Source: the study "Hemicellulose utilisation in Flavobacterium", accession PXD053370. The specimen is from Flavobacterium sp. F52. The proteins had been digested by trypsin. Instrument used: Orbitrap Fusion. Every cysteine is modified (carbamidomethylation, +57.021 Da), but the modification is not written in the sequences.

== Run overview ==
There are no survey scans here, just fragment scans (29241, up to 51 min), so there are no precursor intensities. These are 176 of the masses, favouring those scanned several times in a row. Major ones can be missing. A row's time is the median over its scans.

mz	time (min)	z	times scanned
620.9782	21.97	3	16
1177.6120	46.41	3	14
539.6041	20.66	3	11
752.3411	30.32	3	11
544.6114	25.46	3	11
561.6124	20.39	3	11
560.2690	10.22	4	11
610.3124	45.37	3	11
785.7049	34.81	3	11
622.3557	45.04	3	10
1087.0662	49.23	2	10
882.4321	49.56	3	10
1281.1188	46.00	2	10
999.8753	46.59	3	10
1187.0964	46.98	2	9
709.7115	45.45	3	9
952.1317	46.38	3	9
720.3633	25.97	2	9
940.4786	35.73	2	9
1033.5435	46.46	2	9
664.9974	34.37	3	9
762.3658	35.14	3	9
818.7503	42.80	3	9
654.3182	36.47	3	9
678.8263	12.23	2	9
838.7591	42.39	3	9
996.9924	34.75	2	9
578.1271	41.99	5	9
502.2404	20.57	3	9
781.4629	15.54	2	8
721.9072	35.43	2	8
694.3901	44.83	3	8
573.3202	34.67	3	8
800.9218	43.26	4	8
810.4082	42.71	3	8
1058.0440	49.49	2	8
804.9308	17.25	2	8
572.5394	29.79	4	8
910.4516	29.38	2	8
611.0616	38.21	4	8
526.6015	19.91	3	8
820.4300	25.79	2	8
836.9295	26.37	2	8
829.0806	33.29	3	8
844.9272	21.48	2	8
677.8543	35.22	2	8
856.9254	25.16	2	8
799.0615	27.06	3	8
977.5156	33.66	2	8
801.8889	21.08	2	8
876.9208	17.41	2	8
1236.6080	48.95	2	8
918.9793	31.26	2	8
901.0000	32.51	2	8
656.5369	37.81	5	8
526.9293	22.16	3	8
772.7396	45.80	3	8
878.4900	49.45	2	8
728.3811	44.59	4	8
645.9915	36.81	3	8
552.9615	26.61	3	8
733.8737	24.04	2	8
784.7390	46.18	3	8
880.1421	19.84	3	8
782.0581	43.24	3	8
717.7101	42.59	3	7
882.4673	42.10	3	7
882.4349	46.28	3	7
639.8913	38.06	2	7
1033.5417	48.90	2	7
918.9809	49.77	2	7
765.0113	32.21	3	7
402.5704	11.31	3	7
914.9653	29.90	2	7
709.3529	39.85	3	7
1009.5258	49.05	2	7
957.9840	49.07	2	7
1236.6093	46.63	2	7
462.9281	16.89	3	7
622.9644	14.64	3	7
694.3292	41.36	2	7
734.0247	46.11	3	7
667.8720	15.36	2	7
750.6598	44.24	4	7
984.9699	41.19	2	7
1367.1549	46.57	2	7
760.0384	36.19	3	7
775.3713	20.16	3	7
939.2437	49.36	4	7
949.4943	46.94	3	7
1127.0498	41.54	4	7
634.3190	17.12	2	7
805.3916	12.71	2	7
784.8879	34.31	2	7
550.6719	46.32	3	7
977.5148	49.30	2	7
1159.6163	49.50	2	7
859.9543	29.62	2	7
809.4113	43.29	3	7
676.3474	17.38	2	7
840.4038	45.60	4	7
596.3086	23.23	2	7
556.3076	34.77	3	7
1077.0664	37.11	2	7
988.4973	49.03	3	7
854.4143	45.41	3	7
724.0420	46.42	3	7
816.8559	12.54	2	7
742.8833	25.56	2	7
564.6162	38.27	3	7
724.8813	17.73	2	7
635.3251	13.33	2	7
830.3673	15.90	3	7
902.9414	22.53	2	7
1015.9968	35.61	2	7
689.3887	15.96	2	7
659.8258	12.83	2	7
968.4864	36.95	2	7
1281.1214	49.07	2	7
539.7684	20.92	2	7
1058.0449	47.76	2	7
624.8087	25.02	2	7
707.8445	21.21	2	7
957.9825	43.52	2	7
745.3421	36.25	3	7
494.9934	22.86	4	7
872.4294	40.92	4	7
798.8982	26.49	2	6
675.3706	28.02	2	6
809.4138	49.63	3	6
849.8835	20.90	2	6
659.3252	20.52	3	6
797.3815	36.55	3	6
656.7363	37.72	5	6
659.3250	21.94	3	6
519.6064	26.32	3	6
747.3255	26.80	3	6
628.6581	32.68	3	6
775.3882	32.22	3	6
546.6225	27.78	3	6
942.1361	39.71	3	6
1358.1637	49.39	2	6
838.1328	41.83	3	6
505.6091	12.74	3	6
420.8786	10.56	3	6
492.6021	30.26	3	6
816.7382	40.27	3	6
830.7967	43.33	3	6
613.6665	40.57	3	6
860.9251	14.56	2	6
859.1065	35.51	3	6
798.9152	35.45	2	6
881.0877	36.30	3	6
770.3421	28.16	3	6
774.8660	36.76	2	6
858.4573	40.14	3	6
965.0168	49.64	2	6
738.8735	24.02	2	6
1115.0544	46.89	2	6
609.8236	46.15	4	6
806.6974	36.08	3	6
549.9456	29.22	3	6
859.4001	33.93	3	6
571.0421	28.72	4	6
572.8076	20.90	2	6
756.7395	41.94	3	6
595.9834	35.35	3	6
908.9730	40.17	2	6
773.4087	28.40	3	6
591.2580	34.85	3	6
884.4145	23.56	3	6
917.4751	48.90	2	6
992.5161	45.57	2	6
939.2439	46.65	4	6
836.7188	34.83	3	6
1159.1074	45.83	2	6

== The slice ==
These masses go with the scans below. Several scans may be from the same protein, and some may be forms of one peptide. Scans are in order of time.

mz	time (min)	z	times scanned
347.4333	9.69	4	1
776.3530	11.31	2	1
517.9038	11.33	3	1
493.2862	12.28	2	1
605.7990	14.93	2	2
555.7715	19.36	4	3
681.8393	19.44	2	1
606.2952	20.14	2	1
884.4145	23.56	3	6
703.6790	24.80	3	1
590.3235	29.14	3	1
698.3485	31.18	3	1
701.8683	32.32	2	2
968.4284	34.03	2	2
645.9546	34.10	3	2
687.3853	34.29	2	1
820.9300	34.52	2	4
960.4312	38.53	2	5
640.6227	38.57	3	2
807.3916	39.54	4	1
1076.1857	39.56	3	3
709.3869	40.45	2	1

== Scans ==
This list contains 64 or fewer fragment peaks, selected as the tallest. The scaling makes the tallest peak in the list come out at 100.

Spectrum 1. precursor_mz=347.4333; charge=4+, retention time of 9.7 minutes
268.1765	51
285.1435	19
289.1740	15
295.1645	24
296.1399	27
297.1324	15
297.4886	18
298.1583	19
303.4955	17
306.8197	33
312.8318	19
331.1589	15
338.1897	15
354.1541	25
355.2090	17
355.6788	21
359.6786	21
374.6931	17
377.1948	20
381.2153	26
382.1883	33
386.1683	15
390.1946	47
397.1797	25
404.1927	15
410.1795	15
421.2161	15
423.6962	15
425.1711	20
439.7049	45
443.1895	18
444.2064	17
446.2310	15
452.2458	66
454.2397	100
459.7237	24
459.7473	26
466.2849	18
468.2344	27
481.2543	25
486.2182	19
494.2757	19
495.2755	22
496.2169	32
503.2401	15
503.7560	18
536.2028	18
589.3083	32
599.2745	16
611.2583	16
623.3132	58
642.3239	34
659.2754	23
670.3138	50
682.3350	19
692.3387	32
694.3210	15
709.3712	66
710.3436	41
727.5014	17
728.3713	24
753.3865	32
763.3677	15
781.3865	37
What each peak is:
381.2153	y3 +YAK
452.2458	y4 +A
589.3083	y5 +H
503.2401	y9++
468.2344	b8++
503.7560	b9++ +A
268.1765	b2-NH3
494.2757	b4-NH3
623.3132	b5-NH3
709.3712	b6-H2O
710.3436	b6-NH3
355.6788	b6-NH3++
781.3865	b7-NH3
459.7237	b8-NH3++
Best match: KRPEESAHAYAK
P(correct): 0.90

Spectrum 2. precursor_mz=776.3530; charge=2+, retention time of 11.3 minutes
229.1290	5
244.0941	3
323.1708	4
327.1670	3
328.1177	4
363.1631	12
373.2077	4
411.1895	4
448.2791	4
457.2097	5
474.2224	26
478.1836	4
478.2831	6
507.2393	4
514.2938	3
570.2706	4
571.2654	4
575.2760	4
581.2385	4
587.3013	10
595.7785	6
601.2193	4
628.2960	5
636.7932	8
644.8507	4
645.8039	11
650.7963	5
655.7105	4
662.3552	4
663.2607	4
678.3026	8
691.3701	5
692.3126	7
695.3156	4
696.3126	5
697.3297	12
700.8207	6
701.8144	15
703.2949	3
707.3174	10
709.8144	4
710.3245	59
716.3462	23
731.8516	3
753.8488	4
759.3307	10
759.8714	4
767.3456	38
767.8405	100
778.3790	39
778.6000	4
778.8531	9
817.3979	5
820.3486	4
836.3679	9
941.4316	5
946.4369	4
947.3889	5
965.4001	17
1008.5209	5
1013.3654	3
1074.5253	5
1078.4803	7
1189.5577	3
What each peak is:
478.1836	y4
707.3174	y6 +TK
836.3679	y7 +E
965.4001	y8 +E
1078.4803	y9 +L
474.2224	b4
587.3013	b5 +L
716.3462	b6 +E
946.4369	b8 +ET
1074.5253	b9 +K
1189.5577	b10 +D
645.8039	b11++ +T
710.3245	b12++ +E
244.0941	y2-H2O
947.3889	y8-H2O
703.2949	y12-H2O++
570.2706	b5-NH3
636.7932	b11-H2O++
701.8144	b12-NH3++
767.3456	prec-H2O++
767.8405	prec-NH3++
Best match: KTEDLEETKDTEN
P(correct): 0.99

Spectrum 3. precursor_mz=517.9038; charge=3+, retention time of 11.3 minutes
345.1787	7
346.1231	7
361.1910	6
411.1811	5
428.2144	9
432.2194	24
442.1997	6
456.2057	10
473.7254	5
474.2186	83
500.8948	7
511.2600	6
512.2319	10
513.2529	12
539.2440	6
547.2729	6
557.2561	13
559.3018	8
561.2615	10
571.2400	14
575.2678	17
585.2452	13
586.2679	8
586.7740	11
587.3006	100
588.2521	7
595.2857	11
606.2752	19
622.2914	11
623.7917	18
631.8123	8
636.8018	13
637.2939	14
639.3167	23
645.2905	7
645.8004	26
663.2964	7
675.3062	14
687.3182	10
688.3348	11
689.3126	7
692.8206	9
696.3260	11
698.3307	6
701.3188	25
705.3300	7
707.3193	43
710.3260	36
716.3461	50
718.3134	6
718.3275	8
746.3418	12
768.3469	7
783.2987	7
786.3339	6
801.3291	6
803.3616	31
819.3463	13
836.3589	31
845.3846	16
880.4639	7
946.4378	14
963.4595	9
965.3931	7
The same neutral mass as scan 2, in a different charge state and at about the same time. Recurring here: scan 2's b5, b6, b8, b11++, b12++, y6, y7 and y8.
What each peak is:
606.2752	y5
707.3193	y6 +T
836.3589	y7 +E
965.3931	y8 +E
474.2186	b4
587.3006	b5 +L
716.3461	b6 +E
845.3846	b7 +E
946.4378	b8 +T
473.7254	b8++
595.2857	b10++ +KD
645.8004	b11++ +T
710.3260	b12++ +E
346.1231	y3-NH3
588.2521	y5-H2O
689.3126	y6-H2O
819.3463	y7-NH3
456.2057	b4-H2O
698.3307	b6-H2O
586.2679	b10-H2O++
586.7740	b10-NH3++
636.8018	b11-H2O++
637.2939	b11-NH3++
701.3188	b12-H2O++
512.2319	prec-NH3+++
345.1787	internal TKD
Best match: KTEDLEETKDTEN
P(correct): 0.99

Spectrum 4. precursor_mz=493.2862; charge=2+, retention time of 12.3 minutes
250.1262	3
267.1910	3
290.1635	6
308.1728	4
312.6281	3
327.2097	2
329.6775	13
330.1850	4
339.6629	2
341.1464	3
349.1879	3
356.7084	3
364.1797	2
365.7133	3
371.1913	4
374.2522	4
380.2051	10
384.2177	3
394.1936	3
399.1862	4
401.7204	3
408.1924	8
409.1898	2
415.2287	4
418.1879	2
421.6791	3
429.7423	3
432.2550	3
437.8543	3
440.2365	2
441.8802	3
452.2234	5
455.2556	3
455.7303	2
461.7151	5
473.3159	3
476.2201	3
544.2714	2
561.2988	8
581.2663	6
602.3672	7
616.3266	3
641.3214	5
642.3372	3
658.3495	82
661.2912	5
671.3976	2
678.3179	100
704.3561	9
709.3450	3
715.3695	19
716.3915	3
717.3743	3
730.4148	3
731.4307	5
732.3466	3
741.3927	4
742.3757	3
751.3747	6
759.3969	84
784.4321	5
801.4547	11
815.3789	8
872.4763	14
What each peak is:
432.2550	y3 +EKR
561.2988	y4 +E
658.3495	y5 +P
329.6775	y5++
759.3969	y6 +T
380.2051	y6++
872.4763	y7 +I
415.2287	y3-NH3
544.2714	y4-NH3
641.3214	y5-NH3
741.3927	y6-H2O
742.3757	y6-NH3
371.1913	y6-H2O++
Best match: IITPEEKR
P(correct): 0.90

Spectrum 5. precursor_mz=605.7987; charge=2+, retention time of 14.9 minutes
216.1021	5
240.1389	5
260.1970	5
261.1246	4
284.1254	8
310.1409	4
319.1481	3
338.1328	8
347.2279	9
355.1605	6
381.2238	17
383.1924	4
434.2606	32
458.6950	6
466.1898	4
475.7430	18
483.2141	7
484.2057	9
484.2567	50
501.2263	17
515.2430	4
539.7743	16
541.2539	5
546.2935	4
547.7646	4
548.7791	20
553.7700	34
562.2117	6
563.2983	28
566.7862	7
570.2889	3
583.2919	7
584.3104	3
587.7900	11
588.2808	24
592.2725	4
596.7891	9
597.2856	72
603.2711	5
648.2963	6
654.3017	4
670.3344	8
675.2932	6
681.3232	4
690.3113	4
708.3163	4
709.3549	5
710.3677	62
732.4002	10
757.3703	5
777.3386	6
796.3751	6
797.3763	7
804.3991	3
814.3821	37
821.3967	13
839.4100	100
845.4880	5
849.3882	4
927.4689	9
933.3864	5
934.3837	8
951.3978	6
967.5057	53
What each peak is:
260.1970	y2 +LK
347.2279	y3 +S
434.2606	y4 +S
563.2983	y5 +E
710.3677	y6 +F
839.4100	y7 +E
967.5057	y8 +K
484.2567	y8++
548.7791	y9++ +E
501.2263	b4
648.2963	b5 +F
777.3386	b6 +E
951.3978	b8 +SS
821.3967	y7-H2O
475.7430	y8-NH3++
539.7743	y9-H2O++
355.1605	b3-NH3
483.2141	b4-H2O
484.2057	b4-NH3
933.3864	b8-H2O
934.3837	b8-NH3
596.7891	prec-H2O++
597.2856	prec-NH3++
Best match: NEKEFESSLK
P(correct): 0.99

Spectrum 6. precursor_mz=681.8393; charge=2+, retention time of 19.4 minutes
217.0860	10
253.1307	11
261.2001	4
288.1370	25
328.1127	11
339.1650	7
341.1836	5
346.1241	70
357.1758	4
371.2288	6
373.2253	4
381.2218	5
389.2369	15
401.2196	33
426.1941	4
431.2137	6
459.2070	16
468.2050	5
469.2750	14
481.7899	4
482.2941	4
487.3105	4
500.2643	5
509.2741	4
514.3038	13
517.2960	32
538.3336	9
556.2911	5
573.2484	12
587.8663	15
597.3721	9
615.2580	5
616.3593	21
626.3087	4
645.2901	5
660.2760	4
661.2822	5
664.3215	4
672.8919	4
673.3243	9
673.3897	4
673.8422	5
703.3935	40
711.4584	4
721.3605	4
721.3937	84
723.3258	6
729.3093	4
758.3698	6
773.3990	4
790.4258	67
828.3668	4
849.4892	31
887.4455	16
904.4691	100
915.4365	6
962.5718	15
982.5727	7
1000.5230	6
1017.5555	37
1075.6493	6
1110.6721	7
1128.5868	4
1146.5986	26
What each peak is:
389.2369	y3 +EIK
517.2960	y4 +Q
616.3593	y5 +V
703.3935	y6 +S
790.4258	y7 +S
904.4691	y8 +N
1017.5555	y9 +L
509.2741	y9++
1146.5986	y10 +E
346.1241	b3 +SEE
459.2070	b4 +L
573.2484	b5 +N
660.2760	b6 +S
371.2288	y3-H2O
500.2643	y4-NH3
773.3990	y7-NH3
887.4455	y8-NH3
1000.5230	y9-NH3
1128.5868	y10-H2O
328.1127	b3-H2O
729.3093	b7-H2O
828.3668	b8-H2O
431.2137	a4
673.3243	prec-NH3++
339.1650	internal ELN-H2O
357.1758	internal ELN
Best match: SEELNSSVQEIK
P(correct): 0.99

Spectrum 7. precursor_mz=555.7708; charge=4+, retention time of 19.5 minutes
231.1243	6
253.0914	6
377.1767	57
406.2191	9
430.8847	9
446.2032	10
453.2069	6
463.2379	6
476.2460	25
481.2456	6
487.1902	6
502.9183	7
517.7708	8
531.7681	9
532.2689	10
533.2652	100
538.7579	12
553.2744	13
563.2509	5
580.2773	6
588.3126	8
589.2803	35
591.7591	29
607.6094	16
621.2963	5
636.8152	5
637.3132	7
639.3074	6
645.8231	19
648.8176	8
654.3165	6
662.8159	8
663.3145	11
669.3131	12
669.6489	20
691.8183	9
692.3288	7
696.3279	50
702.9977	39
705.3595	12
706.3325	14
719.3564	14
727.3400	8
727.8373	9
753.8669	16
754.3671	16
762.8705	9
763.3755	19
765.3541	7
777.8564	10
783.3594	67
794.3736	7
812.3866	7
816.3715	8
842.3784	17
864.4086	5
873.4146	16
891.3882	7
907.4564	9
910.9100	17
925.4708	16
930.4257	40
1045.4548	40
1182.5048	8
What each peak is:
377.1767	y3 +SDR
476.2460	y4 +V
533.2652	y5 +G
696.3279	y6 +Y
783.3594	y7 +S
930.4257	y8 +F
1045.4548	y9 +D
1182.5048	y10 +H
591.7591	y10++
691.8183	y12++ +SI
727.3400	y13++ +A
777.8564	y14++ +T
842.3784	y15++ +E
910.9100	y16++ +H
607.6094	y16+++
669.3131	y18+++ +GK
702.9977	y19+++ +T
925.4708	b9
463.2379	b9++
588.3126	b11++ +IH
645.8231	b12++ +D
430.8847	b12+++
719.3564	b13++ +F
762.8705	b14++ +S
765.3541	y7-H2O
907.4564	b9-H2O
636.8152	b12-H2O++
637.3132	b12-NH3++
753.8669	b14-H2O++
864.4086	b16-NH3++
253.0914	internal HD
453.2069	internal SIHD
487.1902	internal HDFS
669.6489	y18+++ isotope
727.8373	y13++ isotope
754.3671	b14-H2O++ isotope
Best match: LTGKHETASIHDFSYGVSDR
P(correct): 0.99

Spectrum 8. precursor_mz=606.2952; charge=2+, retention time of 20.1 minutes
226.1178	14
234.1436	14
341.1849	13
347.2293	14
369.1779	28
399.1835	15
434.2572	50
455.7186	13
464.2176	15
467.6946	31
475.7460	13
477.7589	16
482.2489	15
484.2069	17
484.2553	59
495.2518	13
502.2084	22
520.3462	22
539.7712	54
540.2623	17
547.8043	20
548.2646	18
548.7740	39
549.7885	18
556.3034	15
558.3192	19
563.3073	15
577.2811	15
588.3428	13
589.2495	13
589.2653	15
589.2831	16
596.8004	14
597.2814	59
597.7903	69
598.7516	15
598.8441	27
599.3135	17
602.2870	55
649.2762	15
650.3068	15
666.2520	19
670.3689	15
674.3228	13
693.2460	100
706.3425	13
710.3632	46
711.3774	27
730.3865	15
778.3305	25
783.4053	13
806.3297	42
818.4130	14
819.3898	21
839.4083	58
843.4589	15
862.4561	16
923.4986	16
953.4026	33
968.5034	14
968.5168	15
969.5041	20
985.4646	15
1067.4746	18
Relative to scan 5, the neutral mass is about 0.99 Da heavier. The peaks in common include that scan's y3, y4, y5, y6, y7, y8++ and y9++. Shifted by that mass: that scan's b4 to 502.2084, b5 to 649.2762, b6 to 778.3305.
What each peak is:
347.2293	y3 +SLK
434.2572	y4 +S
563.3073	y5 +E
710.3632	y6 +F
839.4083	y7 +E
484.2553	y8++ +K
548.7740	y9++ +E
502.2084	b4
649.2762	b5 +F
778.3305	b6 +E
475.7460	y8-NH3++
539.7712	y9-H2O++
540.2623	y9-NH3++
484.2069	b4-H2O
467.6946	b8-H2O++
597.2814	prec-H2O++
Best match: N[+0.9840]EKEFESSLK
P(correct): 0.99

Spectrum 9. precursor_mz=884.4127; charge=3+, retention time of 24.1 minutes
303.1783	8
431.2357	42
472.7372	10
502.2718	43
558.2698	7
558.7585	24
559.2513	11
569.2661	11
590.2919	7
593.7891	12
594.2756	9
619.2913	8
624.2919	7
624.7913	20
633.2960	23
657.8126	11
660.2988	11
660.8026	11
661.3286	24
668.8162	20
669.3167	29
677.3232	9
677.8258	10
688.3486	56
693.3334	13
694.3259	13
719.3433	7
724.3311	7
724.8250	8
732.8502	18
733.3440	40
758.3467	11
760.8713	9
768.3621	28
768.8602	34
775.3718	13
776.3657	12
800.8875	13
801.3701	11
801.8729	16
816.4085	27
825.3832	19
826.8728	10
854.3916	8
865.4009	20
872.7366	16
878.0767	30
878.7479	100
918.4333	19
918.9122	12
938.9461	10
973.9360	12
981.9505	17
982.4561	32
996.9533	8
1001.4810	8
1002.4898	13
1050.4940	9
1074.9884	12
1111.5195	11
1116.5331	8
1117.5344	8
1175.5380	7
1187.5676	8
What each peak is: -
Best match: unidentified
Several fragments fit a peptide of similar m/z: FKQDAANFQSQAQANGQQWAQQR/3 at m/z 884.08, with y2 303.1783, y3 431.2357, y4 502.2718, b5 590.2919, b6 661.3286, y5 688.3486, b7 775.3718, y6 816.4085, b9 1050.4940

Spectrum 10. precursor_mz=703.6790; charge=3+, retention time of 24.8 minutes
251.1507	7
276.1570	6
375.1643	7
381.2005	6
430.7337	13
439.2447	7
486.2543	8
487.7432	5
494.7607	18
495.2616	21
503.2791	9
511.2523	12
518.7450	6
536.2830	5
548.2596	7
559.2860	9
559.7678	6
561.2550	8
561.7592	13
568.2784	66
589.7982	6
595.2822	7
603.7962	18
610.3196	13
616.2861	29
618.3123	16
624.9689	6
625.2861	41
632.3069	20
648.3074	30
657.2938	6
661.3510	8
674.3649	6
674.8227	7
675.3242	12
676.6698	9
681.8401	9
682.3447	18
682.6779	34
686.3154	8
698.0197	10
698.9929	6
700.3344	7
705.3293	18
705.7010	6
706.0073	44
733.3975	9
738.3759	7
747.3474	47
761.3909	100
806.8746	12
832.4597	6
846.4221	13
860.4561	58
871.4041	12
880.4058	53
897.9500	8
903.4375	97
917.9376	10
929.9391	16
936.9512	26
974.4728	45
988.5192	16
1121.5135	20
What each peak is:
276.1570	y2 +EK
503.2791	y4 +NL
618.3123	y5 +D
747.3474	y6 +E
846.4221	y7 +V
903.4375	y8 +G
974.4728	y9 +A
487.7432	y9++
1121.5135	y10 +M[+15.9949]
561.2550	y10++
625.2861	y11++ +Q
674.8227	y12++ +V
929.9391	y17++
251.1507	b2 +LH
648.3074	b6
761.3909	b7 +I
381.2005	b7++
860.4561	b8 +V
430.7337	b8++
988.5192	b9 +Q
494.7607	b9++
568.2784	b10++ +M[+15.9949]
603.7962	b11++ +A
632.3069	b12++ +G
681.8401	b13++ +V
486.2543	y4-NH3
616.2861	y11-H2O++
559.7678	b10-NH3++
595.2822	b11-NH3++
733.3975	a7
832.4597	a8
682.3447	prec-CH4SO+++
511.2523	internal PNEGI
610.3196	internal PNEGIV
495.2616	b9++ isotope
675.3242	y12++ isotope
682.6779	prec-CH4SO+++ isotope
Best match: LHPNEGIVQM[+15.9949]AGVEDNLEK
P(correct): 0.99

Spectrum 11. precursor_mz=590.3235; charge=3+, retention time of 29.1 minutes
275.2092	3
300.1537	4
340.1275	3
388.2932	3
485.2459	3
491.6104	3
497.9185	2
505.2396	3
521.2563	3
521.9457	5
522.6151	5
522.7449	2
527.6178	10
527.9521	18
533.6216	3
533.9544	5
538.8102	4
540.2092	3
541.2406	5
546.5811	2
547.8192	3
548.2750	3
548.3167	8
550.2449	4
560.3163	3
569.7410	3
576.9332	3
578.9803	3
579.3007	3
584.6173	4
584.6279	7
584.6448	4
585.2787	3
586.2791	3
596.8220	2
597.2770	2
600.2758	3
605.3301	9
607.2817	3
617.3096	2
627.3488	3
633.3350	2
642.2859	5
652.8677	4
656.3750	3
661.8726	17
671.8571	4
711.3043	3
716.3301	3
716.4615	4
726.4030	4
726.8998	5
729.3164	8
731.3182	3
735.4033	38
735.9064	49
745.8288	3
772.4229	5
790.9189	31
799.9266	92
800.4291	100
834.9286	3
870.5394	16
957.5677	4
What each peak is:
275.2092	y2 +KK
388.2932	y3 +I
716.4615	y6 +NTL
870.5394	y8 +PG
957.5677	y9 +S
547.8192	y10++ +H
605.3301	y11++ +D
661.8726	y12++ +L
735.4033	y13++ +F
799.9266	y14++ +E
533.6216	y14+++
300.1537	b3 +GIE
538.8102	y10-H2O++
596.8220	y11-NH3++
652.8677	y12-H2O++
726.4030	y13-H2O++
726.8998	y13-NH3++
790.9189	y14-H2O++
584.6448	prec-NH3+++
735.9064	y13++ isotope
800.4291	y14++ isotope
Best match: GIEFLDHSPGNTLIKK
P(correct): 0.99

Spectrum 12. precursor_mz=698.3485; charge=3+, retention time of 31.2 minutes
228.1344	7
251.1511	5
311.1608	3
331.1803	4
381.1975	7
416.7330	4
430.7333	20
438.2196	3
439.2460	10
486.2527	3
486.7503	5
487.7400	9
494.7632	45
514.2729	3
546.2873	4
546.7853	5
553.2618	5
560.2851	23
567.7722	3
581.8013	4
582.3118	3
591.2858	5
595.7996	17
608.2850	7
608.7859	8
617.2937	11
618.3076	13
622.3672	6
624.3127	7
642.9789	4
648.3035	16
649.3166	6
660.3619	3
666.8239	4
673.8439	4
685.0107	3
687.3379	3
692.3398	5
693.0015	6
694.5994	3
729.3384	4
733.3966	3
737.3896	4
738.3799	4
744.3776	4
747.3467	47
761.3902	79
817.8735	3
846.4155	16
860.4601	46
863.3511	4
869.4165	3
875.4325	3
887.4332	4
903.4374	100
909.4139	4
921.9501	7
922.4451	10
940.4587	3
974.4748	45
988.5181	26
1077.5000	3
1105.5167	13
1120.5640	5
Against scan 10, the neutral mass is about 15.99 Da lighter. Recurring here: scan 10's b9, b9++, y5, y6, y7, y8, y9 and y9++. Moved by the same mass, divided by the ion's charge: that scan's b10++ to 560.2851, b11++ to 595.7996, b12++ to 624.3127, b13++ to 673.8439, y10 to 1105.5167.
What each peak is:
618.3076	y5
747.3467	y6 +E
846.4155	y7 +V
903.4374	y8 +G
974.4748	y9 +A
487.7400	y9++
1105.5167	y10 +M
553.2618	y10++
617.2937	y11++ +Q
666.8239	y12++ +V
921.9501	y17++
251.1511	b2 +LH
591.2858	b5 +PNE
648.3035	b6 +G
761.3902	b7 +I
381.1975	b7++
860.4601	b8 +V
430.7333	b8++
988.5181	b9 +Q
494.7632	b9++
560.2851	b10++ +M
595.7996	b11++ +A
624.3127	b12++ +G
673.8439	b13++ +V
486.2527	y4-NH3
729.3384	y6-H2O
608.2850	y11-H2O++
608.7859	y11-NH3++
733.3966	a7
692.3398	prec-H2O+++
228.1344	internal VQ
922.4451	y17++ isotope
Best match: LHPNEGIVQMAGVEDNLEK
P(correct): 0.99

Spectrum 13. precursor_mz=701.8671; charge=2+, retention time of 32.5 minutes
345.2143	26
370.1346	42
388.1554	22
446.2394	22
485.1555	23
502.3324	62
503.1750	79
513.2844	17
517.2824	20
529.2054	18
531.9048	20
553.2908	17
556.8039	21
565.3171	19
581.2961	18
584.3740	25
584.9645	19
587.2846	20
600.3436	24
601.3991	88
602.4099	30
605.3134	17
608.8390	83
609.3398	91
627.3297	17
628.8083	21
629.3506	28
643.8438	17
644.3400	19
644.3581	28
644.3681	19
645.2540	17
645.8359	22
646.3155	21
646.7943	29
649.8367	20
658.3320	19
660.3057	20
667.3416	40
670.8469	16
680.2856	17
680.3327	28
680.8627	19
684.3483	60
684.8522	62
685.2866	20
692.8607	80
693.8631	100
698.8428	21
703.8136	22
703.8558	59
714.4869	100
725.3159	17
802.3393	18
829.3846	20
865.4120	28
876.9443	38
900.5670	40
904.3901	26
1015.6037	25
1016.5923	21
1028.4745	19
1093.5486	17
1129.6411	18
What each peak is:
502.3324	y4
601.3991	y5 +V
714.4869	y6 +L
900.5670	y7 +W
1015.6037	y8 +D
1129.6411	y9 +N
565.3171	y9++
608.8390	y10++ +S
644.3581	y11++ +A
503.1750	b5
802.3393	b7 +WL
628.8083	b11++
584.3740	y5-NH3
556.8039	y9-NH3++
370.1346	b4-H2O
485.1555	b5-H2O
692.8607	prec-H2O++
513.2844	internal WLVN
609.3398	y10++ isotope
Best match: DASNDWLVNLKK
P(correct): 0.99

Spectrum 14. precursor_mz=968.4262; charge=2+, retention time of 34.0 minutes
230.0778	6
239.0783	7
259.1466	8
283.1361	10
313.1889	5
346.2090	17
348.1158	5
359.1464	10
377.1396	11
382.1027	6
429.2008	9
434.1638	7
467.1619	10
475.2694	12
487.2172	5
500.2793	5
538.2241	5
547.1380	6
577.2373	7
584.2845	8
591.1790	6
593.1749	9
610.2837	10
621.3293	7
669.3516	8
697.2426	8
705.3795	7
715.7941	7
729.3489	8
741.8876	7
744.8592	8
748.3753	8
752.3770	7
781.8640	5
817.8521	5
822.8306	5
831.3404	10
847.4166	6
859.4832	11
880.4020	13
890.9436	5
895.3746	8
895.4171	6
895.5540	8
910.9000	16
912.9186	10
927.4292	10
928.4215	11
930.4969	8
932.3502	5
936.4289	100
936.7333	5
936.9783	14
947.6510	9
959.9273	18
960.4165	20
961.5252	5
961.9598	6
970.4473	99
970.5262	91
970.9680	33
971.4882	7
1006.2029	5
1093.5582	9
What each peak is:
346.2090	y3 +AQK
930.4969	y8
1093.5582	y9 +Y
910.9000	y15++
230.0778	b2 +DN
377.1396	b3 +F
434.1638	b4 +G
831.3404	b14++
895.3746	b15++ +Q
729.3489	y6-NH3
822.8306	b14-NH3++
936.4289	prec-CH4SO++
959.9273	prec-NH3++
Best match: DNFGM[+15.9949]DFYALRDEAQK
P(correct): 0.99

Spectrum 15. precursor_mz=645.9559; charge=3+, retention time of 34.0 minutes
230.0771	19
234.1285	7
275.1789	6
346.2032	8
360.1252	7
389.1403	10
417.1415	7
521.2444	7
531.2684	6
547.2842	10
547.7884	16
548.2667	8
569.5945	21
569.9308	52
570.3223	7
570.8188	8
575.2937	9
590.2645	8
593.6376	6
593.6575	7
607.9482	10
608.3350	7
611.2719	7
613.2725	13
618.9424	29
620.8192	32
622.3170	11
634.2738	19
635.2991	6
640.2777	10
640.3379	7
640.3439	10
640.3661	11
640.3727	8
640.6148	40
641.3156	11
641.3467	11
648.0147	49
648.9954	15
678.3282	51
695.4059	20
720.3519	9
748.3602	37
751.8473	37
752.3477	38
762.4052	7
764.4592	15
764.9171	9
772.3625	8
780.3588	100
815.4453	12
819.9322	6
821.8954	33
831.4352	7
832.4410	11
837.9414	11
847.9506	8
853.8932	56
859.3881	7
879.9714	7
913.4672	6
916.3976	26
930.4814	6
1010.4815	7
What each peak is:
346.2032	y3 +AQK
547.2842	y9++
620.8192	y10++ +F
678.3282	y11++ +D
751.8473	y12++ +M[+15.9949]
780.3588	y13++ +G
853.8932	y14++ +F
569.5945	y14+++
230.0771	b2 +DN
913.4672	y8-NH3
748.3602	y13-CH4SO++
821.8954	y14-CH4SO++
417.1415	b4-NH3
640.2777	prec-NH3+++
752.3477	y12++ isotope
Best match: DNFGM[+15.9949]DFYALRDEAQK
P(correct): 0.90

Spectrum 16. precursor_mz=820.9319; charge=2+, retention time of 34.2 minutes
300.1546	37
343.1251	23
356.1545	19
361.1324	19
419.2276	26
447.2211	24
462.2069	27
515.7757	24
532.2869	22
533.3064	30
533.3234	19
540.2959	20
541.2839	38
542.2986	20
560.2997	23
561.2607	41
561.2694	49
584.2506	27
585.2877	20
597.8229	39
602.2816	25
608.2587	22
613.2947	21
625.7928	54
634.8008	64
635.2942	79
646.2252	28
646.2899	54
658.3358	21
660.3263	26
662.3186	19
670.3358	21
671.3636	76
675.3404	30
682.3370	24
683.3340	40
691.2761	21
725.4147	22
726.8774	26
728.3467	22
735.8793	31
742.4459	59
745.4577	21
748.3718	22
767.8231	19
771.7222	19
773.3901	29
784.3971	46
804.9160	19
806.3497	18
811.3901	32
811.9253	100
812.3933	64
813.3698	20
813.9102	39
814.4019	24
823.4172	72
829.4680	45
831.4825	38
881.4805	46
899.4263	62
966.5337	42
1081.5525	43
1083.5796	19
Compared with scan 11, the neutral mass is about 128.10 Da lighter. The peaks in common include that scan's b3. Moved by the same mass, divided by the ion's charge: scan 11's y8 to 742.4459 (y7 here), y9 to 829.4680 (y8 here), y11++ to 541.2839 (y10++ here), y12++ to 597.8229 (y11++ here), y13++ to 671.3636 (y12++ here).
What each peak is:
742.4459	y7
829.4680	y8 +S
966.5337	y9 +H
1081.5525	y10 +D
541.2839	y10++
597.8229	y11++ +L
671.3636	y12++ +F
735.8793	y13++ +E
300.1546	b3 +GIE
447.2211	b4 +F
560.2997	b5 +L
675.3404	b6 +D
812.3933	b7 +H
899.4263	b8 +S
634.8008	b12++
725.4147	y7-NH3
532.2869	y10-H2O++
726.8774	y13-H2O++
542.2986	b5-H2O
625.7928	b12-H2O++
682.3370	b13-H2O++
419.2276	a4
784.3971	a7
811.9253	prec-H2O++
356.1545	internal SPGN
Best match: GIEFLDHSPGNTLIK
P(correct): 0.99

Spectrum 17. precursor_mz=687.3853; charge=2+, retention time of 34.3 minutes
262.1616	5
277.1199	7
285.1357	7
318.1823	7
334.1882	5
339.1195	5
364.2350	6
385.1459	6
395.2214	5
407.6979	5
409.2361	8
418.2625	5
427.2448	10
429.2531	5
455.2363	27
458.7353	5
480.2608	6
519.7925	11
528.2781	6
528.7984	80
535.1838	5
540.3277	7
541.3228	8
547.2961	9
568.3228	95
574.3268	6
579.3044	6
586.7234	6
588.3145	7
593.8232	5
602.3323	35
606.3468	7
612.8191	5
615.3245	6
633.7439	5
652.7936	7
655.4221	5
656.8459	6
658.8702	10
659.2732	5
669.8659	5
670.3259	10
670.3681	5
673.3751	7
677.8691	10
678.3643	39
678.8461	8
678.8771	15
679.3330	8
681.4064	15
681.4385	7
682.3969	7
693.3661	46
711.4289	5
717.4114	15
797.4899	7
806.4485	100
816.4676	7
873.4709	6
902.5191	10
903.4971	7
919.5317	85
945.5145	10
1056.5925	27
What each peak is:
693.3661	y5
806.4485	y6 +L
919.5317	y7 +L
1056.5925	y8 +H
528.7984	y8++
602.3323	y9++ +F
658.8702	y10++ +L
318.1823	b3 +GLF
455.2363	b4 +H
568.3228	b5 +L
681.4064	b6 +L
519.7925	y8-H2O++
593.8232	y9-NH3++
427.2448	a4
540.3277	a5
678.8771	prec-NH3++
285.1357	internal FH
364.2350	internal HLL
Best match: GLFHLLFENKR
P(correct): 0.99

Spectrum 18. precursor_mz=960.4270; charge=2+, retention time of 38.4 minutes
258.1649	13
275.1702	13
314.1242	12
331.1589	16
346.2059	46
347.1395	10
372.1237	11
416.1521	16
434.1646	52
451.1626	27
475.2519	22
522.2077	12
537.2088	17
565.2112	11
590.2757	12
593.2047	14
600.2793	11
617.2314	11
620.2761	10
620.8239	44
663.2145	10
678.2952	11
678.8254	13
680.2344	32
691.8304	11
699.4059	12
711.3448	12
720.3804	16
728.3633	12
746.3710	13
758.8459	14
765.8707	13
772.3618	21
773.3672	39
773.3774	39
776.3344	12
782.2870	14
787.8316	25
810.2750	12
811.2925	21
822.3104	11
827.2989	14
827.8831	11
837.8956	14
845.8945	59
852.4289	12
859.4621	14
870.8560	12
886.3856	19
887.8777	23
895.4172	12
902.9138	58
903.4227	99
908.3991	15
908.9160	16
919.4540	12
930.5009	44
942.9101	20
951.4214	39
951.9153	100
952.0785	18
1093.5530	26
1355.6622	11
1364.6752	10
Compared with scan 14, the neutral mass is about 16.00 Da lighter. The peaks in common include that scan's b4, y3, y8 and y9. Shifted by that mass, divided by the ion's charge: that scan's y15++ to 902.9138.
What each peak is:
275.1702	y2 +QK
346.2059	y3 +A
475.2519	y4 +E
590.2757	y5 +D
746.3710	y6 +R
859.4621	y7 +L
930.5009	y8 +A
1093.5530	y9 +Y
620.8239	y10++ +F
1355.6622	y11 +D
772.3618	y13++ +GM
845.8945	y14++ +F
902.9138	y15++ +N
434.1646	b4
565.2112	b5 +M
680.2344	b6 +D
827.2989	b7 +F
787.8316	b13++
728.3633	y6-H2O
416.1521	b4-H2O
663.2145	b6-NH3
810.2750	b7-NH3
537.2088	a5
951.4214	prec-H2O++
951.9153	prec-NH3++
451.1626	internal FGMD
903.4227	y15++ isotope
Best match: DNFGMDFYALRDEAQK
P(correct): 0.99

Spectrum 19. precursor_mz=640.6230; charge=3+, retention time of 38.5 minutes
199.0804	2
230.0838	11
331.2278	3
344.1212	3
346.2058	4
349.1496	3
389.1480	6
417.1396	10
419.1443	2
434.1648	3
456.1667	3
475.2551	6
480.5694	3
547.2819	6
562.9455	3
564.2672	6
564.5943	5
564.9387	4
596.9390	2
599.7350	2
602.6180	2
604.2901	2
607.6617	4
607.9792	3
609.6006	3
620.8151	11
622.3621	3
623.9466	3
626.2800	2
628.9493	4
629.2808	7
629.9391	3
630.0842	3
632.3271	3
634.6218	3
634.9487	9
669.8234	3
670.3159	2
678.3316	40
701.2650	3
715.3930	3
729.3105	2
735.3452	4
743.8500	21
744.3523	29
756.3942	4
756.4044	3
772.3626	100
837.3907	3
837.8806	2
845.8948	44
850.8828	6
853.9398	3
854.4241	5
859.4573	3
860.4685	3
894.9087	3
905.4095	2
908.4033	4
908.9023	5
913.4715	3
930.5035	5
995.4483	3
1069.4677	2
Same neutral mass as scan 18, at another charge and at about the same time. Shared peaks include that scan's b4, y3, y4, y7, y8, y10++, y13++ and y14++.
What each peak is:
346.2058	y3 +AQK
475.2551	y4 +E
859.4573	y7 +LRD
930.5035	y8 +A
547.2819	y9++ +Y
620.8151	y10++ +F
678.3316	y11++ +D
743.8500	y12++ +M
772.3626	y13++ +G
845.8948	y14++ +F
564.2672	y14+++
434.1648	b4
913.4715	y8-NH3
669.8234	y11-NH3++
735.3452	y12-NH3++
837.3907	y14-NH3++
417.1396	b4-NH3
349.1496	a3
634.6218	prec-H2O+++
634.9487	prec-NH3+++
744.3523	y12++ isotope
860.4685	y7 isotope
Best match: DNFGMDFYALRDEAQK
P(correct): 0.99

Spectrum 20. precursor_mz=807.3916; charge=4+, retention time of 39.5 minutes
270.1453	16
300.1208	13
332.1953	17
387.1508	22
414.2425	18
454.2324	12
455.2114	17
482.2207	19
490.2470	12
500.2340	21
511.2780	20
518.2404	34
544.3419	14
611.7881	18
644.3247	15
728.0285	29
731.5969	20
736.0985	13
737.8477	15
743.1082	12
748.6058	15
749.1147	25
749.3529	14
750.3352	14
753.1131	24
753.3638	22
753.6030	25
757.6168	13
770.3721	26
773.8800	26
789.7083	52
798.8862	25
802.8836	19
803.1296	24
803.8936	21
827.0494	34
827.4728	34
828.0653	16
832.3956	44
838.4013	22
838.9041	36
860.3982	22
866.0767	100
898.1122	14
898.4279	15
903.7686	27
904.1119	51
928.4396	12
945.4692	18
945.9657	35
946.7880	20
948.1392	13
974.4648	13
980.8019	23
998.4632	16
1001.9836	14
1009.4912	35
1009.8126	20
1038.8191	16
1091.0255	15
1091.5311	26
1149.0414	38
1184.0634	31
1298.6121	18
What each peak is:
332.1953	y3 +ANK
544.3419	y5 +VI
827.4728	y7 +PW
414.2425	y7++
511.2780	y9++ +GH
773.8800	y13++
838.4013	y14++ +E
945.4692	y16++ +TI
1009.4912	y17++ +Q
1091.0255	y18++ +Y
1184.0634	y20++ +AD
789.7083	y20+++
832.3956	y21+++ +Q
1298.6121	y22++ +T
866.0767	y22+++
903.7686	y23+++ +L
946.7880	y24+++ +E
518.2404	b5
270.1453	b3-H2O
500.2340	b5-H2O
490.2470	a5
802.8836	prec-H2O++++
803.1296	prec-NH3++++
838.9041	y14++ isotope
945.9657	y16++ isotope
1091.5311	y18++ isotope
Best match: LSSTELTQADYQTIEHQMEGHPWVIANK
P(correct): 0.99

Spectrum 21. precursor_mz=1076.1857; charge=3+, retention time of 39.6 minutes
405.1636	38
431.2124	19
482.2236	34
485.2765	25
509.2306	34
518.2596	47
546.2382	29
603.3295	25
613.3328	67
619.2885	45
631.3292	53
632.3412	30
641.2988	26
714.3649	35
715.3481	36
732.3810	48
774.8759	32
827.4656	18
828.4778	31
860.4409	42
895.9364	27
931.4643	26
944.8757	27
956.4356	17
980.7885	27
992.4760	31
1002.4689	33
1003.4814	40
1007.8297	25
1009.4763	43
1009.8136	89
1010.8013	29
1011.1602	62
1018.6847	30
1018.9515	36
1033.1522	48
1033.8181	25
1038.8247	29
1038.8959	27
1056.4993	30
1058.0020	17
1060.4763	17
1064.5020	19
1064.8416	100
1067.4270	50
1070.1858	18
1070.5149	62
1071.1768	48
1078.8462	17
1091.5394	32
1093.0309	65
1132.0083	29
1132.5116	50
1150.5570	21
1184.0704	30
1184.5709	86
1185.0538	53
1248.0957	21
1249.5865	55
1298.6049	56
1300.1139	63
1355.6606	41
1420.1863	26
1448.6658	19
Same neutral mass as scan 20, at another charge and at about the same time. The peaks in common include scan 20's y7, y20++ and y22++.
What each peak is:
827.4656	y7
1184.0704	y20++
1248.0957	y21++ +Q
1298.6049	y22++ +T
1009.4763	y26+++
631.3292	b6
732.3810	b7 +T
860.4409	b8 +Q
931.4643	b9 +A
1132.0083	b20++
714.3649	b7-H2O
1070.1858	prec-H2O+++
1070.5149	prec-NH3+++
1009.8136	y26+++ isotope
1132.5116	b20++ isotope
Best match: LSSTELTQADYQTIEHQMEGHPWVIANK
P(correct): 0.60

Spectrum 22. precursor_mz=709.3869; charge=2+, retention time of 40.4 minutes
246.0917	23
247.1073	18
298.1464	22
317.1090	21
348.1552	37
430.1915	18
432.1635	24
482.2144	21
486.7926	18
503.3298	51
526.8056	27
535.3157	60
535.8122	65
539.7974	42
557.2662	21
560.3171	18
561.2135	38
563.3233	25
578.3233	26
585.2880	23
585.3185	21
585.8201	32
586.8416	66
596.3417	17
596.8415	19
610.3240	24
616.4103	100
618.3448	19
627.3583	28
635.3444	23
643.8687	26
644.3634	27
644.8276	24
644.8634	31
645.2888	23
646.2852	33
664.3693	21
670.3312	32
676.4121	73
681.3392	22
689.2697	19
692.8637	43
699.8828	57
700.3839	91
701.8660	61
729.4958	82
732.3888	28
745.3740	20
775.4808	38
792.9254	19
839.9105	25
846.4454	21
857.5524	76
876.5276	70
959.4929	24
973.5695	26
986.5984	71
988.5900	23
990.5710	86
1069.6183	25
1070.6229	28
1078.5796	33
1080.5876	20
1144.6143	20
What each peak is:
503.3298	y4
616.4103	y5 +L
729.4958	y6 +L
857.5524	y7 +Q
986.5984	y8 +E
586.8416	y9++ +W
643.8687	y10++ +N
246.0917	b2 +MN
432.1635	b3 +W
561.2135	b4 +E
689.2697	b5 +Q
578.3233	y9-NH3++
635.3444	y10-NH3++
700.3839	prec-H2O++
Best match: MNWEQLLSLKR
P(correct): 0.90

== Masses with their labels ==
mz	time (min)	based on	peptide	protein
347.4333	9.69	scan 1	KRPEESAHAYAK	-
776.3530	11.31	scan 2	KTEDLEETKDTEN	-
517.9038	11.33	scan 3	KTEDLEETKDTEN	-
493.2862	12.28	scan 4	IITPEEKR	ATP-dependent zinc metalloprotease FtsH (A0AAC9GHK0)
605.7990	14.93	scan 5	NEKEFESSLK	-
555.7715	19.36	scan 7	LTGKHETASIHDFSYGVSDR	-
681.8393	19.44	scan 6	SEELNSSVQEIK	-
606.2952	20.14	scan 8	N[+0.9840]EKEFESSLK	-
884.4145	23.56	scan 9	not assigned	-
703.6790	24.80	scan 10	LHPNEGIVQM[+15.9949]AGVEDNLEK	-
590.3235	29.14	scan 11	GIEFLDHSPGNTLIKK	Lipopolysaccharide kinase (Kdo/WaaP) family protein (A0AAC9GGM1)
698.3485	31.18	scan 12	LHPNEGIVQMAGVEDNLEK	-
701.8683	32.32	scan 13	DASNDWLVNLKK	-
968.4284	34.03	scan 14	DNFGM[+15.9949]DFYALRDEAQK	-
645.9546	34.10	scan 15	DNFGM[+15.9949]DFYALRDEAQK	-
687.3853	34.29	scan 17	GLFHLLFENKR	-
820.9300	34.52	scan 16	GIEFLDHSPGNTLIK	Lipopolysaccharide kinase (Kdo/WaaP) family protein (A0AAC9GGM1)
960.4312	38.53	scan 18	DNFGMDFYALRDEAQK	-
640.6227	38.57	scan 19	DNFGMDFYALRDEAQK	-
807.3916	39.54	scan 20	LSSTELTQADYQTIEHQMEGHPWVIANK	-
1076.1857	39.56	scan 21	LSSTELTQADYQTIEHQMEGHPWVIANK (uncertain)	-
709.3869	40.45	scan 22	MNWEQLLSLKR	dgt

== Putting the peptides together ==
- Scans 11 and 16: 2 peptides of Lipopolysaccharide kinase (Kdo/WaaP) family protein (BB050_00137, A0AAC9GGM1, Flavobacterium anhuiense). These scans cover residues 150-165 of its 255 residues.